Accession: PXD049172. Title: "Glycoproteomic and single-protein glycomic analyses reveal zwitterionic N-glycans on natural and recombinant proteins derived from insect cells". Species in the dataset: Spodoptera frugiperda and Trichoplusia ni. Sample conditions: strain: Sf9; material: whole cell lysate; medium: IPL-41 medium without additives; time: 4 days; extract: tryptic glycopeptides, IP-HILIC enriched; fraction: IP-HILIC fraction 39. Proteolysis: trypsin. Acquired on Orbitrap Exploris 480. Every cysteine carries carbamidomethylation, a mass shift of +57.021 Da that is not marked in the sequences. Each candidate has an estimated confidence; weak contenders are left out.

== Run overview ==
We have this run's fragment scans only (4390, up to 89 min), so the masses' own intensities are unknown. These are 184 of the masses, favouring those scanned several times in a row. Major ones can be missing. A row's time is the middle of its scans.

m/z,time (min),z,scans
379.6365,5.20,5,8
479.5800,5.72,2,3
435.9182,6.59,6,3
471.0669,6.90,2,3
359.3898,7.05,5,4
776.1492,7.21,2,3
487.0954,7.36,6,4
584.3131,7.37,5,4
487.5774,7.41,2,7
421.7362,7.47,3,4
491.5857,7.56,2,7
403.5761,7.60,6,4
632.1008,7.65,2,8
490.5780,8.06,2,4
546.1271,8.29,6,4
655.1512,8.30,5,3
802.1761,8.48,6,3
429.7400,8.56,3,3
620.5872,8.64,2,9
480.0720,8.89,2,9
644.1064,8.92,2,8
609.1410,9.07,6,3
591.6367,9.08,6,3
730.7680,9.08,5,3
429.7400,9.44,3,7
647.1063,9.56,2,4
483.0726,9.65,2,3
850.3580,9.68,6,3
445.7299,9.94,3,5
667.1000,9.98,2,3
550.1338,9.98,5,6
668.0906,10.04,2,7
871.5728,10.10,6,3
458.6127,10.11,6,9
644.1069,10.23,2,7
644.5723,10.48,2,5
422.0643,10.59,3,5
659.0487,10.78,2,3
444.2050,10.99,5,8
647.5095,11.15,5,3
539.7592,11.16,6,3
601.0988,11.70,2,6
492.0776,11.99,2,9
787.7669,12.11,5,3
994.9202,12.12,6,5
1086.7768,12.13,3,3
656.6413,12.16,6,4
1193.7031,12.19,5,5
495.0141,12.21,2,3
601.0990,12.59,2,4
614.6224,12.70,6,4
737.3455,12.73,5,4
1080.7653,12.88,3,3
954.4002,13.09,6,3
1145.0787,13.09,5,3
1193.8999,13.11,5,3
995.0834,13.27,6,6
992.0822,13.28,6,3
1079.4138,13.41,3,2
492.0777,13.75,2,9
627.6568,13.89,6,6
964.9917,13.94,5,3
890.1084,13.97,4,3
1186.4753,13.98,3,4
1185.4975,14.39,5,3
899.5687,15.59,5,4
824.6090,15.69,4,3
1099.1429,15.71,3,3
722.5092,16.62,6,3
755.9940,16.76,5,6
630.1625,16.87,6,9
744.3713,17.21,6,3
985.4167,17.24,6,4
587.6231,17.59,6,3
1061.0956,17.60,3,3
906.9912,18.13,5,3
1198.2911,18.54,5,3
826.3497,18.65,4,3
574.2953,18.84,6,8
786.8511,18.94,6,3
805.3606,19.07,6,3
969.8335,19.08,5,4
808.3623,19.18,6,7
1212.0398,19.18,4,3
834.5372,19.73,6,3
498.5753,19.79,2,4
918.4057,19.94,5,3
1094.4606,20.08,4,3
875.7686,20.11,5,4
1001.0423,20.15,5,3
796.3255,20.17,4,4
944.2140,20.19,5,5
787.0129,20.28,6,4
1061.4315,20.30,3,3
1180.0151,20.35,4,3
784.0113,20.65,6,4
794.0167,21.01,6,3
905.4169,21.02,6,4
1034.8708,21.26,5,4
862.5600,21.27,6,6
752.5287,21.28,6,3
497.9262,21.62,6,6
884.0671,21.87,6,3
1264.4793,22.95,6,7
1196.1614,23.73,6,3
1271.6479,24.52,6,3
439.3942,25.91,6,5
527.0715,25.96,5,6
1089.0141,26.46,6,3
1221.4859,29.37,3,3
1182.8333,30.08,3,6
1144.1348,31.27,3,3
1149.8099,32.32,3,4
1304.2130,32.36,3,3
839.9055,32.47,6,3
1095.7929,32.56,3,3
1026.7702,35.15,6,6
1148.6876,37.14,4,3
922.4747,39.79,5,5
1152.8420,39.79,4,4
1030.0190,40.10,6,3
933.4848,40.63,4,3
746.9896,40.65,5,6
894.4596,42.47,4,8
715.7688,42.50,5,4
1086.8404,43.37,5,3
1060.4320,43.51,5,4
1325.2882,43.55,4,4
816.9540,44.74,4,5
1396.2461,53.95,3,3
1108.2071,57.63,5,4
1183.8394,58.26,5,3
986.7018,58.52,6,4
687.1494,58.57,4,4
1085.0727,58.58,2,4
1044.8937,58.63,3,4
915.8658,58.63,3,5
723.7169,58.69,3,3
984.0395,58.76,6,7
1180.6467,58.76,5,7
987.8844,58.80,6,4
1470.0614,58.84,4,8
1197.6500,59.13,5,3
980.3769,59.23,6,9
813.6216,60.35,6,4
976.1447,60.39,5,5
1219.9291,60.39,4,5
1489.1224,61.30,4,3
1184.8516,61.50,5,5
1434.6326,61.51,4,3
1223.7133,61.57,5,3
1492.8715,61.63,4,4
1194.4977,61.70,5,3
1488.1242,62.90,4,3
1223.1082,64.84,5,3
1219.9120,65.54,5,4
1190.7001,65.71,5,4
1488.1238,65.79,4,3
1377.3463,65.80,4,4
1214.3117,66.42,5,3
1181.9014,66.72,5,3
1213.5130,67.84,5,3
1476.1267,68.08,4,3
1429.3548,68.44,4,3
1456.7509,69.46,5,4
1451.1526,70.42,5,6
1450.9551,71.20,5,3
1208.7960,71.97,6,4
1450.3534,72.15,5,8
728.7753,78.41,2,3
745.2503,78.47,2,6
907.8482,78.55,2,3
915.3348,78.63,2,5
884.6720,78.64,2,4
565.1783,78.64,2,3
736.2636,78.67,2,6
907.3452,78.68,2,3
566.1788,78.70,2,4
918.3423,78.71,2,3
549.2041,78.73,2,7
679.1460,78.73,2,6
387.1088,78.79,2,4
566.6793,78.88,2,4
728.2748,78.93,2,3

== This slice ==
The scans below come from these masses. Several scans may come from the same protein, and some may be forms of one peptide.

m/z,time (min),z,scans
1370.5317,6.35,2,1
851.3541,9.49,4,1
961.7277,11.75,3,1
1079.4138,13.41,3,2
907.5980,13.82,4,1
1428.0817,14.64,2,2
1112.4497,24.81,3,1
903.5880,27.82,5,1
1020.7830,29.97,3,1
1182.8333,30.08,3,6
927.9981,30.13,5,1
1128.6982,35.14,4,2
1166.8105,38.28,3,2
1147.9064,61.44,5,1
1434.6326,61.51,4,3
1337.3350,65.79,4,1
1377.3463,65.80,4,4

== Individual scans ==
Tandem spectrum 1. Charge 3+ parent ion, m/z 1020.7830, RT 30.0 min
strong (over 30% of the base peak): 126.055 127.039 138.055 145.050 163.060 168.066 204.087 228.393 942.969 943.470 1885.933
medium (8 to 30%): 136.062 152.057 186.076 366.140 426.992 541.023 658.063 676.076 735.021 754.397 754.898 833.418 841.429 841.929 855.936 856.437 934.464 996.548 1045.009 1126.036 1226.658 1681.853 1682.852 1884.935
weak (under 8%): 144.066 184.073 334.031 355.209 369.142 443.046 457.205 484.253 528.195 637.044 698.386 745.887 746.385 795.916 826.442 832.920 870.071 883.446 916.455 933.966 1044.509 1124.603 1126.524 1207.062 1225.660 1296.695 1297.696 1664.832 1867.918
Matched peaks: 355.209 [y3]; 484.253 [y4]; 698.386 [y6]; 826.442 [y7]; 996.548 [y9]; 1124.603 [y10]; 1225.660 [y11]; 1296.695 [y12]; 754.397 [y14++]; 457.205 [b5]; 745.887 [y14-NH3++]; 369.142 [b4-NH3]; 138.055 [HexNAc fragment oxonium]; 144.066 [HexNAc fragment oxonium]; 168.066 [HexNAc-2H2O oxonium]; 186.076 [HexNAc-H2O oxonium]; 204.087 [HexNAc oxonium]; 366.140 [HexHexNAc oxonium]; 528.195 [Hex2HexNAc oxonium]; 841.429 [Y0++]; 942.969 [Y1++]; 1044.509 [Y2++]; 1681.853 [Y0]; 1884.935 [Y1]; 746.385 [y14-NH3++ 13C]; 754.898 [y14++ 13C]; 841.929 [Y0++ 13C]; 943.470 [Y1++ 13C]; 1226.658 [y11 13C]; 1297.696 [y12 13C]; 1682.852 [Y0 13C]; 1885.933 [Y1 13C]
Proposed sequence: SSPN[Glycan:HexNAc2Hex6]ATQGLQTIEHAK
Posterior probability: 90%
Next best: none

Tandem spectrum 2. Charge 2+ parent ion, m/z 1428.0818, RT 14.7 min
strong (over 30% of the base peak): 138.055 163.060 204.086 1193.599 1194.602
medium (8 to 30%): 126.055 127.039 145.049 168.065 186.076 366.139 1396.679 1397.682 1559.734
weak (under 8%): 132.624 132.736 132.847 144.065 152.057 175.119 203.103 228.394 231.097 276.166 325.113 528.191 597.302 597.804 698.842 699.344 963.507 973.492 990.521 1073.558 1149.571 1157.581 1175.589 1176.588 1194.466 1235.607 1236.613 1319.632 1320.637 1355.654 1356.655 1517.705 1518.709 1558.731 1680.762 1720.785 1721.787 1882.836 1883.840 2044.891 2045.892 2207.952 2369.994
Matched peaks: 175.119 [y1]; 276.166 [y2]; 231.097 [b2]; 203.103 [a2]; 138.055 [HexNAc fragment oxonium]; 144.065 [HexNAc fragment oxonium]; 168.065 [HexNAc-2H2O oxonium]; 186.076 [HexNAc-H2O oxonium]; 204.086 [HexNAc oxonium]; 366.139 [HexHexNAc oxonium]; 528.191 [Hex2HexNAc oxonium]; 597.302 [Y1++]; 698.842 [Y2++]; 990.521 [Y0]; 1193.599 [Y1]; 1396.679 [Y2]; 1558.731 [Y3]; 1720.785 [Y4]; 1882.836 [Y5]; 597.804 [Y1++ 13C]; 699.344 [Y2++ 13C]; 1194.602 [Y1 13C]; 1397.682 [Y2 13C]; 1559.734 [Y3 13C]
Proposed sequence: TESALN[Glycan:HexNAc2Hex9]VTR
Posterior probability: 90%
Next best: none

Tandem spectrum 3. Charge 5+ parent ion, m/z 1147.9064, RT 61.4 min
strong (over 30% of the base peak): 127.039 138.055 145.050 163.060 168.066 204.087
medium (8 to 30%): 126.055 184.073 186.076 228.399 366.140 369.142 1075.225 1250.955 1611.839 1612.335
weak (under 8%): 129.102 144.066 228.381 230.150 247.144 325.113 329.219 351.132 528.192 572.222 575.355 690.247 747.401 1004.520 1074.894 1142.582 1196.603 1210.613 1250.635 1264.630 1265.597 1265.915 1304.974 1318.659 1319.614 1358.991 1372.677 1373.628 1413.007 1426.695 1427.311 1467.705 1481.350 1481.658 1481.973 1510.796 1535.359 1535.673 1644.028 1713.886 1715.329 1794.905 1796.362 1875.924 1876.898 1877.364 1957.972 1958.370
Matched peaks: -
Proposed sequence: unknown

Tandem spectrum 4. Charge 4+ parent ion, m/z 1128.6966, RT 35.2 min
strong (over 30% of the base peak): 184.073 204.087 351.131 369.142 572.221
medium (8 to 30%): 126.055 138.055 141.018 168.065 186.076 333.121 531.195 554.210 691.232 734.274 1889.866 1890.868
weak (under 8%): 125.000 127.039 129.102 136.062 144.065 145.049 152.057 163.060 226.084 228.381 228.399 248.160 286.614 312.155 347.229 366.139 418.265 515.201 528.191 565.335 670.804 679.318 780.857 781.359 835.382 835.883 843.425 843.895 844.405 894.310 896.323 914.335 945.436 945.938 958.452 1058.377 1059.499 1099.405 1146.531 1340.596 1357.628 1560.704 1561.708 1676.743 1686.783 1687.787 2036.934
Matched peaks: 248.160 [y2]; 347.229 [y3]; 418.265 [y4]; 565.335 [y5]; 843.425 [y7]; 958.452 [y8]; 1059.499 [y9]; 1146.531 [y10]; 1357.628 [y12]; 679.318 [y12++]; 129.102 [y1-H2O]; 1340.596 [y12-NH3]; 670.804 [y12-NH3++]; 312.155 [b3-H2O]; 138.055 [HexNAc fragment oxonium]; 144.065 [HexNAc fragment oxonium]; 168.065 [HexNAc-2H2O oxonium]; 186.076 [HexNAc-H2O oxonium]; 204.087 [HexNAc oxonium]; 366.139 [HexHexNAc oxonium]; 528.191 [Hex2HexNAc oxonium]; 843.895 [Y0++]; 945.436 [Y1++]; 1686.783 [Y0]; 1889.866 [Y1]; 945.938 [Y1++ 13C]; 1687.787 [Y0 13C]; 1890.868 [Y1 13C]
Proposed sequence: LTDPNSTDYDFAVTK, glycosylated (about 2823 Da of glycan, composition uncertain), taking the precursor as the M+2 isotope peak
Posterior probability: 90%
Next best: none

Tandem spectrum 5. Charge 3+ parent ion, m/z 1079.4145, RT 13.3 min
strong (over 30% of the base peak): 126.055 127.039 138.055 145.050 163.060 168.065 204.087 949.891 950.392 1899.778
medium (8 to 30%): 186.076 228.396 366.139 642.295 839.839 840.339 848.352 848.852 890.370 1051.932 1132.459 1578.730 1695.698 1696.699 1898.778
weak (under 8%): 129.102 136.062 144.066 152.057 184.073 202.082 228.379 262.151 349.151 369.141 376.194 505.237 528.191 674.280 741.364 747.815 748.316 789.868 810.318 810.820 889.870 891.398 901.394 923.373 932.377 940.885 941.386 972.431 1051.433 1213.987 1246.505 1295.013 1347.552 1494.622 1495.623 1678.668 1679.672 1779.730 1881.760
Matched peaks: 262.151 [y2]; 376.194 [y3]; 505.237 [y4]; 642.295 [y5]; 741.364 [y6]; 901.394 [y7]; 972.431 [y8]; 1132.459 [y9]; 1246.505 [y10]; 1347.552 [y11]; 674.280 [y11++]; 1494.622 [y12]; 747.815 [y12++]; 202.082 [b2]; 349.151 [b3]; 184.073 [b2-H2O]; 138.055 [HexNAc fragment oxonium]; 144.066 [HexNAc fragment oxonium]; 168.065 [HexNAc-2H2O oxonium]; 186.076 [HexNAc-H2O oxonium]; 204.087 [HexNAc oxonium]; 366.139 [HexHexNAc oxonium]; 528.191 [Hex2HexNAc oxonium]; 848.352 [Y0++]; 949.891 [Y1++]; 1051.433 [Y2++]; 1695.698 [Y0]; 1898.778 [Y1]; 748.316 [y12++ 13C]; 848.852 [Y0++ 13C]; 950.392 [Y1++ 13C]; 1495.623 [y12 13C]; 1696.699 [Y0 13C]; 1899.778 [Y1 13C]
Proposed sequence: SN[Glycan:HexNAc2Hex7]FTNCACVHENSR
Posterior probability: 90%
Next best: none

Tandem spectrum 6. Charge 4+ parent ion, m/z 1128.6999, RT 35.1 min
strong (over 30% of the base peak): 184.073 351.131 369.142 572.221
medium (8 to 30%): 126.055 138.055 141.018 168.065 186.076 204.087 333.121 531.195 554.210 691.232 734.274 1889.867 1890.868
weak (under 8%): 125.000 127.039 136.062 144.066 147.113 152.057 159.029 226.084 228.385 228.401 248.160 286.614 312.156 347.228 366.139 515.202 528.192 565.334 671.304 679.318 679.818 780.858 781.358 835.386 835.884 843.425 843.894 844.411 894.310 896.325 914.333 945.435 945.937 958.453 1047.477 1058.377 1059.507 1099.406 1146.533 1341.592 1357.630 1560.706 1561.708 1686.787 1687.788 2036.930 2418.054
Matched peaks: 147.113 [y1]; 248.160 [y2]; 347.228 [y3]; 565.334 [y5]; 843.425 [y7]; 958.453 [y8]; 1059.507 [y9]; 1146.533 [y10]; 1357.630 [y12]; 679.318 [y12++]; 312.156 [b3-H2O]; 138.055 [HexNAc fragment oxonium]; 144.066 [HexNAc fragment oxonium]; 168.065 [HexNAc-2H2O oxonium]; 186.076 [HexNAc-H2O oxonium]; 204.087 [HexNAc oxonium]; 366.139 [HexHexNAc oxonium]; 528.192 [Hex2HexNAc oxonium]; 843.894 [Y0++]; 945.435 [Y1++]; 1686.787 [Y0]; 1889.867 [Y1]; 679.818 [y12++ 13C]; 945.937 [Y1++ 13C]; 1687.788 [Y0 13C]; 1890.868 [Y1 13C]
Proposed sequence: LTDPN[Glycan:HexNAc6Hex9Fuc1]STDYDFAVTK as its M+2 isotope
Posterior probability: 90%
Next best: none

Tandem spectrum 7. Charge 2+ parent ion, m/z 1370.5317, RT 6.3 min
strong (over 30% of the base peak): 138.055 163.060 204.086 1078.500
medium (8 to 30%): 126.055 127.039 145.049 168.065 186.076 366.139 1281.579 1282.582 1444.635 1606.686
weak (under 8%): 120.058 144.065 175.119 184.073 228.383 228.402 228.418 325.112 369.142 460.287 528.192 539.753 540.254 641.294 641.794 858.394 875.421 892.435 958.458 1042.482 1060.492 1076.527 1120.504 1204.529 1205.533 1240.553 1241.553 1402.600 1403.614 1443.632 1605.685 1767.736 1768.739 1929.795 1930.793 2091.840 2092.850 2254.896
Matched peaks: 175.119 [y1]; 460.287 [y4]; 138.055 [HexNAc fragment oxonium]; 144.065 [HexNAc fragment oxonium]; 168.065 [HexNAc-2H2O oxonium]; 186.076 [HexNAc-H2O oxonium]; 204.086 [HexNAc oxonium]; 366.139 [HexHexNAc oxonium]; 528.192 [Hex2HexNAc oxonium]; 539.753 [Y1++]; 641.294 [Y2++]; 875.421 [Y0]; 1078.500 [Y1]; 1281.579 [Y2]; 1443.632 [Y3]; 1605.685 [Y4]; 1767.736 [Y5]; 540.254 [Y1++ 13C]; 641.794 [Y2++ 13C]; 1282.582 [Y2 13C]; 1444.635 [Y3 13C]; 1768.739 [Y5 13C]
Proposed sequence: ADN[Glycan:HexNAc2Hex9]DTALR
Posterior probability: 90%
Next best: none

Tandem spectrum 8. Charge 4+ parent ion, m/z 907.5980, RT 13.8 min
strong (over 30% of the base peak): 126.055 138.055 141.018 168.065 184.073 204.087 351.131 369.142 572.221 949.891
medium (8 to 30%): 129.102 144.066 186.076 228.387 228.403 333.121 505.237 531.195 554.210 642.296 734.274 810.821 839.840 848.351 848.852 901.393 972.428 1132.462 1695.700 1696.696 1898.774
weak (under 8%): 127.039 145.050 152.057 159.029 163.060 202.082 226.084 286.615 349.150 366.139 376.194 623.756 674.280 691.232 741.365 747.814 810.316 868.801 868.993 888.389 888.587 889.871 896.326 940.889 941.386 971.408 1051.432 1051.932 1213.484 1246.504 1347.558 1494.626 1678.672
Matched peaks: 376.194 [y3]; 505.237 [y4]; 642.296 [y5]; 741.365 [y6]; 901.393 [y7]; 972.428 [y8]; 1132.462 [y9]; 1246.504 [y10]; 623.756 [y10++]; 1347.558 [y11]; 674.280 [y11++]; 1494.626 [y12]; 747.814 [y12++]; 202.082 [b2]; 349.150 [b3]; 184.073 [b2-H2O]; 138.055 [HexNAc fragment oxonium]; 144.066 [HexNAc fragment oxonium]; 168.065 [HexNAc-2H2O oxonium]; 186.076 [HexNAc-H2O oxonium]; 204.087 [HexNAc oxonium]; 366.139 [HexHexNAc oxonium]; 848.351 [Y0++]; 949.891 [Y1++]; 1051.432 [Y2++]; 1213.484 [Y4++]; 1695.700 [Y0]; 1898.774 [Y1]; 848.852 [Y0++ 13C]; 1051.932 [Y2++ 13C]; 1696.696 [Y0 13C]
Proposed sequence: SN[Glycan:HexNAc4Hex6Fuc1]FTNCACVHENSR as its M+1 isotope
Posterior probability: 90%
Next best: none

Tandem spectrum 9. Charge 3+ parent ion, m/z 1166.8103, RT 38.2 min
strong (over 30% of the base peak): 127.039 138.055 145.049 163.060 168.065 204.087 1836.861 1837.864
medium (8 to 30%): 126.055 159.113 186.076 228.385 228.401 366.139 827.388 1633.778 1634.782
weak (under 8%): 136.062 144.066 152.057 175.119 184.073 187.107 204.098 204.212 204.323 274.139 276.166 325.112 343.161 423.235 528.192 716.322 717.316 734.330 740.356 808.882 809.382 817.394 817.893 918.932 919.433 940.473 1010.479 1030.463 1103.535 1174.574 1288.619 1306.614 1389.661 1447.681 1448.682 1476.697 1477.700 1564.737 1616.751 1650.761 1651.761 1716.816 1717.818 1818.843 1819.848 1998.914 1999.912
Matched peaks: 175.119 [y1]; 276.166 [y2]; 423.235 [y3]; 1447.681 [y13]; 187.107 [b2]; 274.139 [b3]; 734.330 [b8]; 1010.479 [b10]; 343.161 [b4-H2O]; 716.322 [b8-H2O]; 159.113 [a2]; 138.055 [HexNAc fragment oxonium]; 144.066 [HexNAc fragment oxonium]; 168.065 [HexNAc-2H2O oxonium]; 186.076 [HexNAc-H2O oxonium]; 204.087 [HexNAc oxonium]; 366.139 [HexHexNAc oxonium]; 528.192 [Hex2HexNAc oxonium]; 817.394 [Y0++]; 918.932 [Y1++]; 1633.778 [Y0]; 1836.861 [Y1]; 817.893 [Y0++ 13C]; 919.433 [Y1++ 13C]; 1448.682 [y13 13C]; 1634.782 [Y0 13C]; 1837.864 [Y1 13C]
Proposed sequence: SVSSSTNAYISN[Glycan:HexNAc2Hex9]FTR
Posterior probability: 90%
Next best: none

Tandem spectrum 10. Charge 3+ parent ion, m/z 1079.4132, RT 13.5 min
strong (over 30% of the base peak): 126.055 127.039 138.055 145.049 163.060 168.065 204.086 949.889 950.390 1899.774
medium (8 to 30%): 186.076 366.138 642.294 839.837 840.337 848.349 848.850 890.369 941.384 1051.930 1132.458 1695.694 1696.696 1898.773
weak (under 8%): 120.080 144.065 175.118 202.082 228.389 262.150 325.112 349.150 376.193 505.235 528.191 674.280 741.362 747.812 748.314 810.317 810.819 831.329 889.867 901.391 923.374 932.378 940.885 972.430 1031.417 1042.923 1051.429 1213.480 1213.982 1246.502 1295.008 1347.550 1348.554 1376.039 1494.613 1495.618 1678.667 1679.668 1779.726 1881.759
Matched peaks: 175.118 [y1]; 262.150 [y2]; 376.193 [y3]; 505.235 [y4]; 642.294 [y5]; 741.362 [y6]; 901.391 [y7]; 972.430 [y8]; 1132.458 [y9]; 1246.502 [y10]; 1347.550 [y11]; 674.280 [y11++]; 1494.613 [y12]; 747.812 [y12++]; 202.082 [b2]; 349.150 [b3]; 138.055 [HexNAc fragment oxonium]; 144.065 [HexNAc fragment oxonium]; 168.065 [HexNAc-2H2O oxonium]; 186.076 [HexNAc-H2O oxonium]; 204.086 [HexNAc oxonium]; 366.138 [HexHexNAc oxonium]; 528.191 [Hex2HexNAc oxonium]; 848.349 [Y0++]; 949.889 [Y1++]; 1051.429 [Y2++]; 1213.480 [Y4++]; 1695.694 [Y0]; 1898.773 [Y1]; 120.080 [immonium F]; 748.314 [y12++ 13C]; 848.850 [Y0++ 13C]; 950.390 [Y1++ 13C]; 1348.554 [y11 13C]; 1495.618 [y12 13C]; 1696.696 [Y0 13C]; 1899.774 [Y1 13C]
Proposed sequence: SN[Glycan:HexNAc2Hex7]FTNCACVHENSR
Posterior probability: 90%
Next best: none

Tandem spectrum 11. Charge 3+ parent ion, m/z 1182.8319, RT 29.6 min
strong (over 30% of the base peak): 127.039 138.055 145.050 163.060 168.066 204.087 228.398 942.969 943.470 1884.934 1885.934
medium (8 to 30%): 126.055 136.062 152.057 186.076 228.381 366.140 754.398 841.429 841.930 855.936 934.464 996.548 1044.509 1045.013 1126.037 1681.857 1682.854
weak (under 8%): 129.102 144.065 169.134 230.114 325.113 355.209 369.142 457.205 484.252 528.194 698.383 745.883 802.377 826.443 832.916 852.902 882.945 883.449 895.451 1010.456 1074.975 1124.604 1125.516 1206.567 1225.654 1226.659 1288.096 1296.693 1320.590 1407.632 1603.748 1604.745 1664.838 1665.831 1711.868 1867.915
Matched peaks: 355.209 [y3]; 484.252 [y4]; 698.383 [y6]; 826.443 [y7]; 996.548 [y9]; 1124.604 [y10]; 1225.654 [y11]; 1296.693 [y12]; 754.398 [y14++]; 457.205 [b5]; 129.102 [y1-H2O]; 745.883 [y14-NH3++]; 369.142 [b4-NH3]; 138.055 [HexNAc fragment oxonium]; 144.065 [HexNAc fragment oxonium]; 168.066 [HexNAc-2H2O oxonium]; 186.076 [HexNAc-H2O oxonium]; 204.087 [HexNAc oxonium]; 366.140 [HexHexNAc oxonium]; 528.194 [Hex2HexNAc oxonium]; 841.429 [Y0++]; 942.969 [Y1++]; 1044.509 [Y2++]; 1206.567 [Y4++]; 1681.857 [Y0]; 1884.934 [Y1]; 230.114 [int TQ]; 841.930 [Y0++ 13C]; 943.470 [Y1++ 13C]; 1045.013 [Y2++ 13C]; 1226.659 [y11 13C]; 1682.854 [Y0 13C]; 1885.934 [Y1 13C]
Proposed sequence: SSPN[Glycan:HexNAc2Hex9]ATQGLQTIEHAK
Posterior probability: 90%
Next best: none

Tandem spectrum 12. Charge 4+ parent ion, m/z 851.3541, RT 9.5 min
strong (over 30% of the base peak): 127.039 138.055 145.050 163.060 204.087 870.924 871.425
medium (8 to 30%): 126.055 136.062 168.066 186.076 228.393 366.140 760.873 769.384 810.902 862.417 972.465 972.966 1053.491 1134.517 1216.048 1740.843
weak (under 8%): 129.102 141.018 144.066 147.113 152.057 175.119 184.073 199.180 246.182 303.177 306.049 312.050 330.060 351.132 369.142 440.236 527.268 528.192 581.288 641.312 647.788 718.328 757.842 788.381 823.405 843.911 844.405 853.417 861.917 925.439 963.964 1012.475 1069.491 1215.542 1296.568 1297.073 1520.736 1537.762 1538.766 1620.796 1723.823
Matched peaks: 175.119 [y1]; 303.177 [y2]; 440.236 [y3]; 527.268 [y4]; 641.312 [y5]; 788.381 [y6]; 925.439 [y7]; 1012.475 [y8]; 1069.491 [y9]; 647.788 [y11-NH3++]; 199.180 [a2]; 138.055 [HexNAc fragment oxonium]; 144.066 [HexNAc fragment oxonium]; 168.066 [HexNAc-2H2O oxonium]; 186.076 [HexNAc-H2O oxonium]; 204.087 [HexNAc oxonium]; 366.140 [HexHexNAc oxonium]; 528.192 [Hex2HexNAc oxonium]; 769.384 [Y0++]; 870.924 [Y1++]; 972.465 [Y2++]; 1053.491 [Y3++]; 1134.517 [Y4++]; 1215.542 [Y5++]; 1537.762 [Y0]; 1740.843 [Y1]; 871.425 [Y1++ 13C]; 972.966 [Y2++ 13C]; 1216.048 [Y5++ 13C]; 1538.766 [Y0 13C]
Proposed sequence: LLQN[Glycan:HexNAc2Hex9]GSHFNSHQR
Posterior probability: 90%
Next best: none

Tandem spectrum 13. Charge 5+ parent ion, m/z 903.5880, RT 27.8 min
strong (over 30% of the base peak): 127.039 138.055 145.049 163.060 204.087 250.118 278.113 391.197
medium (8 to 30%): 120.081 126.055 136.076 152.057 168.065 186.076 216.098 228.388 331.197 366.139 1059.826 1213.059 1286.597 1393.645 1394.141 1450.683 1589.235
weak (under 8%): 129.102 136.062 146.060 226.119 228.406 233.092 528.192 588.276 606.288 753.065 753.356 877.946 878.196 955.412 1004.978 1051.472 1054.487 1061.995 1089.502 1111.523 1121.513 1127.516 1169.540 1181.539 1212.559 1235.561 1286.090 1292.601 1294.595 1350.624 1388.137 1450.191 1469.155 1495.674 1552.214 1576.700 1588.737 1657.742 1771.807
Matched peaks: -
Proposed sequence: unknown

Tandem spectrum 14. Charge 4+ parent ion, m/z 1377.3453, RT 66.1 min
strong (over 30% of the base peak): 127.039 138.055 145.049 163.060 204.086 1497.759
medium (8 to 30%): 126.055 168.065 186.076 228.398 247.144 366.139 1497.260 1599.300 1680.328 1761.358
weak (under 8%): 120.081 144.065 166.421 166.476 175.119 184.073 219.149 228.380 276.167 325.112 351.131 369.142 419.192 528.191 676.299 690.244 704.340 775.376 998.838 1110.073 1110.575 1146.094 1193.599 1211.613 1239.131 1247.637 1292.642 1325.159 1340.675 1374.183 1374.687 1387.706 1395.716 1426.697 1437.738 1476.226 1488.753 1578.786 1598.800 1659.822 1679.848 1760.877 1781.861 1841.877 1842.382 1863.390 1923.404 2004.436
Matched peaks: 175.119 [y1]; 276.167 [y2]; 247.144 [b2]; 704.340 [b6]; 775.376 [b7]; 219.149 [a2]; 138.055 [HexNAc fragment oxonium]; 144.065 [HexNAc fragment oxonium]; 168.065 [HexNAc-2H2O oxonium]; 186.076 [HexNAc-H2O oxonium]; 204.086 [HexNAc oxonium]; 366.139 [HexHexNAc oxonium]; 528.191 [Hex2HexNAc oxonium]; 1395.716 [Y1++]; 1497.260 [Y2++]; 419.192 [int FVGD]; 120.081 [immonium F]; 1497.759 [Y2++ 13C]
Proposed sequence: VFVGDWAPEILQNKTESALNVTR plus an N-glycan near 2919 Da; its composition is open
Posterior probability: 90%
Next best: none

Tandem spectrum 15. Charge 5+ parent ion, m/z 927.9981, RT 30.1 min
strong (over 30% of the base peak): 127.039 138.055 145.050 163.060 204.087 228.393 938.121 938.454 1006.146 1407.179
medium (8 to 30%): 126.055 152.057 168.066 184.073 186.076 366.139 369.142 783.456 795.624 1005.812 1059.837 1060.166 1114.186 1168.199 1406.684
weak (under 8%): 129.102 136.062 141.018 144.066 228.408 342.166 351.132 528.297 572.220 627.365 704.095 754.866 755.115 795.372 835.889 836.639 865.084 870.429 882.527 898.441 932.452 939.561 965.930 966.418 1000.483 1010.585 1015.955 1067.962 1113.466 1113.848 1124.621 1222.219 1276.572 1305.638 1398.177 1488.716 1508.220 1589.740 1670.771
Matched peaks: 528.297 [y4]; 627.365 [y5]; 783.456 [y7]; 882.527 [y8]; 1010.585 [y10]; 1124.621 [y11]; 129.102 [y1-H2O]; 138.055 [HexNAc fragment oxonium]; 144.066 [HexNAc fragment oxonium]; 168.066 [HexNAc-2H2O oxonium]; 186.076 [HexNAc-H2O oxonium]; 204.087 [HexNAc oxonium]; 366.139 [HexHexNAc oxonium]; 870.429 [Y0+++]; 938.121 [Y1+++]; 1005.812 [Y2+++]; 1059.837 [Y3+++]; 1113.848 [Y4+++]; 1406.684 [Y1++]; 1508.220 [Y2++]; 938.454 [Y1+++ 13C]; 1006.146 [Y2+++ 13C]; 1060.166 [Y3+++ 13C]; 1114.186 [Y4+++ 13C]; 1407.179 [Y1++ 13C]
Proposed sequence: RLN[Glycan:HexNAc2Hex10]GTHQTGCSSADNGAVGVVHMIK
Posterior probability: 90%
Next best: none

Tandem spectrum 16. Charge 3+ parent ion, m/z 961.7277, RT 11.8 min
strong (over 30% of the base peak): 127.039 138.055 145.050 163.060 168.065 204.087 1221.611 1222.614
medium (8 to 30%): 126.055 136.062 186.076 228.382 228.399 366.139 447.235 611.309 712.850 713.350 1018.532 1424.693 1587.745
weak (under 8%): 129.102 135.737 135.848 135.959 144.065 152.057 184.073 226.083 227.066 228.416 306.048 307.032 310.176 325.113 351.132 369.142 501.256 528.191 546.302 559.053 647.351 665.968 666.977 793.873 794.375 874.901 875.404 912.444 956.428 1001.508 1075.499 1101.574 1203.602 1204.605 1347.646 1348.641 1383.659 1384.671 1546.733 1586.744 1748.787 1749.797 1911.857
Matched peaks: 310.176 [y2]; 447.235 [y3]; 546.302 [y4]; 647.351 [y5]; 129.102 [y1-H2O]; 138.055 [HexNAc fragment oxonium]; 144.065 [HexNAc fragment oxonium]; 168.065 [HexNAc-2H2O oxonium]; 186.076 [HexNAc-H2O oxonium]; 204.087 [HexNAc oxonium]; 366.139 [HexHexNAc oxonium]; 528.191 [Hex2HexNAc oxonium]; 611.309 [Y1++]; 712.850 [Y2++]; 793.873 [Y3++]; 874.901 [Y4++]; 1018.532 [Y0]; 1221.611 [Y1]; 1424.693 [Y2]; 1586.744 [Y3]; 1748.787 [Y4]; 713.350 [Y2++ 13C]; 875.404 [Y4++ 13C]; 1222.614 [Y1 13C]; 1587.745 [Y3 13C]; 1749.797 [Y4 13C]
Proposed sequence: SGN[Glycan:HexNAc2Hex9]LTVHYK
Posterior probability: 90%
Next best: none

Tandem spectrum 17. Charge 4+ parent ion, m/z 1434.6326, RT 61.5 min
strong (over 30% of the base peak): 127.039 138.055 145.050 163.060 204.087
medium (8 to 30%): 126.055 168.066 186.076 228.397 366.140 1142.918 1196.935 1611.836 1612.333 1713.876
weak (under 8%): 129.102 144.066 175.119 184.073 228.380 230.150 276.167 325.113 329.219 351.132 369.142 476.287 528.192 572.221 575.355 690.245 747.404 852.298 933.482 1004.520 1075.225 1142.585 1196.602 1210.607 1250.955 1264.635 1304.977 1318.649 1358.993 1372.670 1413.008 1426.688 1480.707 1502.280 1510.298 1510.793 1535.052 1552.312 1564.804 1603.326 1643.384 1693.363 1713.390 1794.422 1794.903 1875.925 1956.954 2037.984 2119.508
Matched peaks: 175.119 [y1]; 276.167 [y2]; 230.150 [b2]; 329.219 [b3]; 476.287 [b4]; 575.355 [b5]; 747.404 [b7]; 933.482 [b8]; 1004.520 [b9]; 138.055 [HexNAc fragment oxonium]; 144.066 [HexNAc fragment oxonium]; 168.066 [HexNAc-2H2O oxonium]; 186.076 [HexNAc-H2O oxonium]; 204.087 [HexNAc oxonium]; 366.140 [HexHexNAc oxonium]; 528.192 [Hex2HexNAc oxonium]; 1510.298 [Y1++]; 1611.836 [Y2++]; 1510.793 [Y1++ 13C]; 1612.333 [Y2++ 13C]
Proposed sequence: TKVFVGDWAPEILQNKTESALNVTR with an N-glycan of about 2919 Da, composition not settled
Posterior probability: 90%
Next best: none

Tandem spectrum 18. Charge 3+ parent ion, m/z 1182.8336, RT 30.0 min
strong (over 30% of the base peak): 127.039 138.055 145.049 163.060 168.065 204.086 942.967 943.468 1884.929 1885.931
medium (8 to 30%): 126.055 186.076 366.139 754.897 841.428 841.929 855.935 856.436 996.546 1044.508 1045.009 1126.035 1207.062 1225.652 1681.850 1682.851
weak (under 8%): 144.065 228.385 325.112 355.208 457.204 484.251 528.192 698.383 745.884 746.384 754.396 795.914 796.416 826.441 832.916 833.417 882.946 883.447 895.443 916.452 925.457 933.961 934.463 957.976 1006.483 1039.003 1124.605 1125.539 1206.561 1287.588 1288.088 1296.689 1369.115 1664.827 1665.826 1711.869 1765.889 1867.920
Matched peaks: 355.208 [y3]; 484.251 [y4]; 698.383 [y6]; 826.441 [y7]; 996.546 [y9]; 1124.605 [y10]; 1225.652 [y11]; 1296.689 [y12]; 754.396 [y14++]; 457.204 [b5]; 745.884 [y14-NH3++]; 138.055 [HexNAc fragment oxonium]; 144.065 [HexNAc fragment oxonium]; 168.065 [HexNAc-2H2O oxonium]; 186.076 [HexNAc-H2O oxonium]; 204.086 [HexNAc oxonium]; 366.139 [HexHexNAc oxonium]; 528.192 [Hex2HexNAc oxonium]; 841.428 [Y0++]; 942.967 [Y1++]; 1044.508 [Y2++]; 1125.539 [Y3++]; 1206.561 [Y4++]; 1287.588 [Y5++]; 1681.850 [Y0]; 1884.929 [Y1]; 746.384 [y14-NH3++ 13C]; 754.897 [y14++ 13C]; 841.929 [Y0++ 13C]; 943.468 [Y1++ 13C]; 1045.009 [Y2++ 13C]; 1126.035 [Y3++ 13C]; 1207.062 [Y4++ 13C]; 1288.088 [Y5++ 13C]; 1682.851 [Y0 13C]; 1885.931 [Y1 13C]
Proposed sequence: SSPN[Glycan:HexNAc2Hex9]ATQGLQTIEHAK
Posterior probability: 90%
Next best: none

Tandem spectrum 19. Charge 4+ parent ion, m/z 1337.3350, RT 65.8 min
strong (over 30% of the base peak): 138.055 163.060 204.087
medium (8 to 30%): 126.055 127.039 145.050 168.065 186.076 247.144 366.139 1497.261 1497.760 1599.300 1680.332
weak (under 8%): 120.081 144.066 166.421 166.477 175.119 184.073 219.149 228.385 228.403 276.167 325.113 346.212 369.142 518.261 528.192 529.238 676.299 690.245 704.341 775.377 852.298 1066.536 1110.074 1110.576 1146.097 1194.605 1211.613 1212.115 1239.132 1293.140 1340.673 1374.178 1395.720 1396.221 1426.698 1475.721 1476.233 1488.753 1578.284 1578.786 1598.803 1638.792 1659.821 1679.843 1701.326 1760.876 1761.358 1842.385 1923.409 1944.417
Matched peaks: 175.119 [y1]; 276.167 [y2]; 247.144 [b2]; 346.212 [b3]; 518.261 [b5]; 704.341 [b6]; 775.377 [b7]; 219.149 [a2]; 138.055 [HexNAc fragment oxonium]; 144.066 [HexNAc fragment oxonium]; 168.065 [HexNAc-2H2O oxonium]; 186.076 [HexNAc-H2O oxonium]; 204.087 [HexNAc oxonium]; 366.139 [HexHexNAc oxonium]; 528.192 [Hex2HexNAc oxonium]; 1395.720 [Y1++]; 1497.261 [Y2++]; 1578.284 [Y3++]; 120.081 [immonium F]; 1396.221 [Y1++ 13C]; 1497.760 [Y2++ 13C]; 1578.786 [Y3++ 13C]
Proposed sequence: VFVGDWAPEILQNKTESALNVTR plus an N-glycan near 2758 Da; its composition is open, taking the precursor as the M+1 isotope peak
Posterior probability: 90%
Next best: none

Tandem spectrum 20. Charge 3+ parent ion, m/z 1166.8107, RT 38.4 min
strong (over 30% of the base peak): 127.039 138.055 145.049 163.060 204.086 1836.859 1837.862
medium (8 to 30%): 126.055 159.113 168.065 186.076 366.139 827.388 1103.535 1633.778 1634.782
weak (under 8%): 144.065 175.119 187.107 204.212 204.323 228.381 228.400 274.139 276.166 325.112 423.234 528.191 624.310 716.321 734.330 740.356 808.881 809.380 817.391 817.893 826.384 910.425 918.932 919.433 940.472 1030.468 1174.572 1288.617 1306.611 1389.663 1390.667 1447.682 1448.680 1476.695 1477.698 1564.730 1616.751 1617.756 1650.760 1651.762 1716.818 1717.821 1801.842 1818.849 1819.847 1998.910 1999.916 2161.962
Matched peaks: 175.119 [y1]; 276.166 [y2]; 423.234 [y3]; 624.310 [y5]; 1447.682 [y13]; 187.107 [b2]; 274.139 [b3]; 734.330 [b8]; 716.321 [b8-H2O]; 159.113 [a2]; 138.055 [HexNAc fragment oxonium]; 144.065 [HexNAc fragment oxonium]; 168.065 [HexNAc-2H2O oxonium]; 186.076 [HexNAc-H2O oxonium]; 204.086 [HexNAc oxonium]; 366.139 [HexHexNAc oxonium]; 528.191 [Hex2HexNAc oxonium]; 817.391 [Y0++]; 918.932 [Y1++]; 1633.778 [Y0]; 1836.859 [Y1]; 817.893 [Y0++ 13C]; 919.433 [Y1++ 13C]; 1448.680 [y13 13C]; 1634.782 [Y0 13C]; 1837.862 [Y1 13C]
Proposed sequence: SVSSSTNAYISN[Glycan:HexNAc2Hex9]FTR
Posterior probability: 90%
Next best: none

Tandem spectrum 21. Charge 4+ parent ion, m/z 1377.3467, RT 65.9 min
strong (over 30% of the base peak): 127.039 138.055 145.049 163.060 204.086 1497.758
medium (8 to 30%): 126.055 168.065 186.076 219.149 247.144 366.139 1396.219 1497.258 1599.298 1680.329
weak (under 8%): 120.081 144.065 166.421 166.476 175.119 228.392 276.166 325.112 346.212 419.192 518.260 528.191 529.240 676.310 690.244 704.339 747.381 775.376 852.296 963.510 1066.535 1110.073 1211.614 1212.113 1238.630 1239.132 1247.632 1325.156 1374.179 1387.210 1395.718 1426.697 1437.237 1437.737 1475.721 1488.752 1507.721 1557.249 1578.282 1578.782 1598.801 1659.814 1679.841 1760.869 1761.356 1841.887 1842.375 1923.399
Matched peaks: 175.119 [y1]; 276.166 [y2]; 247.144 [b2]; 346.212 [b3]; 518.260 [b5]; 704.339 [b6]; 775.376 [b7]; 219.149 [a2]; 747.381 [a7]; 138.055 [HexNAc fragment oxonium]; 144.065 [HexNAc fragment oxonium]; 168.065 [HexNAc-2H2O oxonium]; 186.076 [HexNAc-H2O oxonium]; 204.086 [HexNAc oxonium]; 366.139 [HexHexNAc oxonium]; 528.191 [Hex2HexNAc oxonium]; 1395.718 [Y1++]; 1497.258 [Y2++]; 1578.282 [Y3++]; 419.192 [int FVGD]; 120.081 [immonium F]; 1396.219 [Y1++ 13C]; 1497.758 [Y2++ 13C]; 1578.782 [Y3++ 13C]
Proposed sequence: VFVGDWAPEILQNKTESALNVTR, glycosylated (about 2919 Da of glycan, composition uncertain)
Posterior probability: 90%
Next best: none

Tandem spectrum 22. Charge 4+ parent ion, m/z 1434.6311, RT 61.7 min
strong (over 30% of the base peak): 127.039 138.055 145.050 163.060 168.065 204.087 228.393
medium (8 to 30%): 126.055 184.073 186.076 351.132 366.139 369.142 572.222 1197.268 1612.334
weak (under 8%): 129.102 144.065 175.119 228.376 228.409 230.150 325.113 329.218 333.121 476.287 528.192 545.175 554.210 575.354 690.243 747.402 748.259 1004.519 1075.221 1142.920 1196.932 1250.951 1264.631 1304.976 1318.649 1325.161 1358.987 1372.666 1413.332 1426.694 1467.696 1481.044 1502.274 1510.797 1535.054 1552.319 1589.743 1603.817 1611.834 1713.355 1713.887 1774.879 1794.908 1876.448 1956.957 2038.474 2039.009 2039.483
Matched peaks: -
Proposed sequence: not identified

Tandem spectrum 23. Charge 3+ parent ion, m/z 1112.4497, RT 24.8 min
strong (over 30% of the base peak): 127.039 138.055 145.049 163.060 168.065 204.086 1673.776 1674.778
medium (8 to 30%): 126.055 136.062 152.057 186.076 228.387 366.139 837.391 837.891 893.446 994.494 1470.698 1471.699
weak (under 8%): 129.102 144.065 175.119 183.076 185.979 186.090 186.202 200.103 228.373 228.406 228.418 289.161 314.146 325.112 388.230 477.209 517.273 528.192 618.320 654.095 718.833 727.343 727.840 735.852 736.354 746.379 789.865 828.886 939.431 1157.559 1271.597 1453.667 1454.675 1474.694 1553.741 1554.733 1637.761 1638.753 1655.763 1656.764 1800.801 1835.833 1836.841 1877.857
Matched peaks: 175.119 [y1]; 289.161 [y2]; 388.230 [y3]; 517.273 [y4]; 618.320 [y5]; 746.379 [y6]; 893.446 [y7]; 994.494 [y8]; 1157.559 [y9]; 1271.597 [y10]; 200.103 [b2]; 314.146 [b3]; 477.209 [b4]; 183.076 [b2-NH3]; 138.055 [HexNAc fragment oxonium]; 144.065 [HexNAc fragment oxonium]; 168.065 [HexNAc-2H2O oxonium]; 186.076 [HexNAc-H2O oxonium]; 204.086 [HexNAc oxonium]; 366.139 [HexHexNAc oxonium]; 528.192 [Hex2HexNAc oxonium]; 735.852 [Y0++]; 837.391 [Y1++]; 1470.698 [Y0]; 1673.776 [Y1]; 736.354 [Y0++ 13C]; 837.891 [Y1++ 13C]; 1471.699 [Y0 13C]; 1674.778 [Y1 13C]
Proposed sequence: AQN[Glycan:HexNAc2Hex9]YTFQTEVNR
Posterior probability: 90%
Next best: none

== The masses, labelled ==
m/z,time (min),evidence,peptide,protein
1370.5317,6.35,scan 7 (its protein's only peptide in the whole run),ADN[Glycan:HexNAc2Hex9]DTALR,Protein sel-1 homolog 1 isoform X1 (A0A9R0DQZ1) (rests on one peptide)
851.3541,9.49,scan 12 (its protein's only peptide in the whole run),LLQN[Glycan:HexNAc2Hex9]GSHFNSHQR,Leucine-rich repeat-containing protein 4B (A0A9R0CYT7) (rests on one peptide)
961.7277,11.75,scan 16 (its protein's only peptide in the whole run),SGN[Glycan:HexNAc2Hex9]LTVHYK,Multiple epidermal growth factor-like domains protein 8 (A0A9R0DHV9) (rests on one peptide)
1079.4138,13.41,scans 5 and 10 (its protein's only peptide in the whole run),SN[Glycan:HexNAc2Hex7]FTNCACVHENSR,SFRICE_000085 (A0A2H1X2V4) (rests on one peptide)
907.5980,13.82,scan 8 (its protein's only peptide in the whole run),SN[Glycan:HexNAc4Hex6Fuc1]FTNCACVHENSR as its M+1 isotope,SFRICE_000085 (A0A2H1X2V4) (rests on one peptide)
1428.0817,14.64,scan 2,TESALN[Glycan:HexNAc2Hex9]VTR,SFRICE_003104 (A0A2H1VGH5)
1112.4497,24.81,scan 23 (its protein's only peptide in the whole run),AQN[Glycan:HexNAc2Hex9]YTFQTEVNR,Endoplasmin (A0A9R0EES5) (rests on one peptide)
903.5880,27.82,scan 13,unlabelled,-
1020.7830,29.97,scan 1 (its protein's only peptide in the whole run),SSPN[Glycan:HexNAc2Hex6]ATQGLQTIEHAK,GPI inositol-deacylase (A0A9R0F354) (rests on one peptide)
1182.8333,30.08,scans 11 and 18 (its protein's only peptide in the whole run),SSPN[Glycan:HexNAc2Hex9]ATQGLQTIEHAK,GPI inositol-deacylase (A0A9R0F354) (rests on one peptide)
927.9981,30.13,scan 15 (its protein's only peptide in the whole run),RLN[Glycan:HexNAc2Hex10]GTHQTGCSSADNGAVGVVHMIK,Nicastrin (A0A9R0CUC1) (rests on one peptide)
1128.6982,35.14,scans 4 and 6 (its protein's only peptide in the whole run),"LTDPNSTDYDFAVTK, glycosylated (about 2823 Da of glycan, composition uncertain), taking the precursor as the M+2 isotope peak",Facilitated trehalose transporter Tret1 isoform X1 (A0A9R0D8W4) (rests on one peptide)
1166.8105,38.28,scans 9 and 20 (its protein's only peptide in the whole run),SVSSSTNAYISN[Glycan:HexNAc2Hex9]FTR,Glycosylated lysosomal membrane protein A (A0A9R0DBY8) (rests on one peptide)
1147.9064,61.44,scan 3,unlabelled,-
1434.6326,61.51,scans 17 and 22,"TKVFVGDWAPEILQNKTESALNVTR, glycosylated (about 2919 Da of glycan, composition uncertain)",SFRICE_003104 (A0A2H1VGH5)
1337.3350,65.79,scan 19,"VFVGDWAPEILQNKTESALNVTR carrying about 2758 Da of N-glycan of unsettled composition, taking the precursor as the M+1 isotope peak",SFRICE_003104 (A0A2H1VGH5)
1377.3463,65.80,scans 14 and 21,"VFVGDWAPEILQNKTESALNVTR, glycosylated (about 2919 Da of glycan, composition uncertain)",SFRICE_003104 (A0A2H1VGH5)

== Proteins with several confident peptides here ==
- Scans 2, 14, 17, 19 and 21: 3 peptides of SFRICE_003104 (SFRICE_003104, A0A2H1VGH5). These scans cover residues 618-642 of its 663 residues.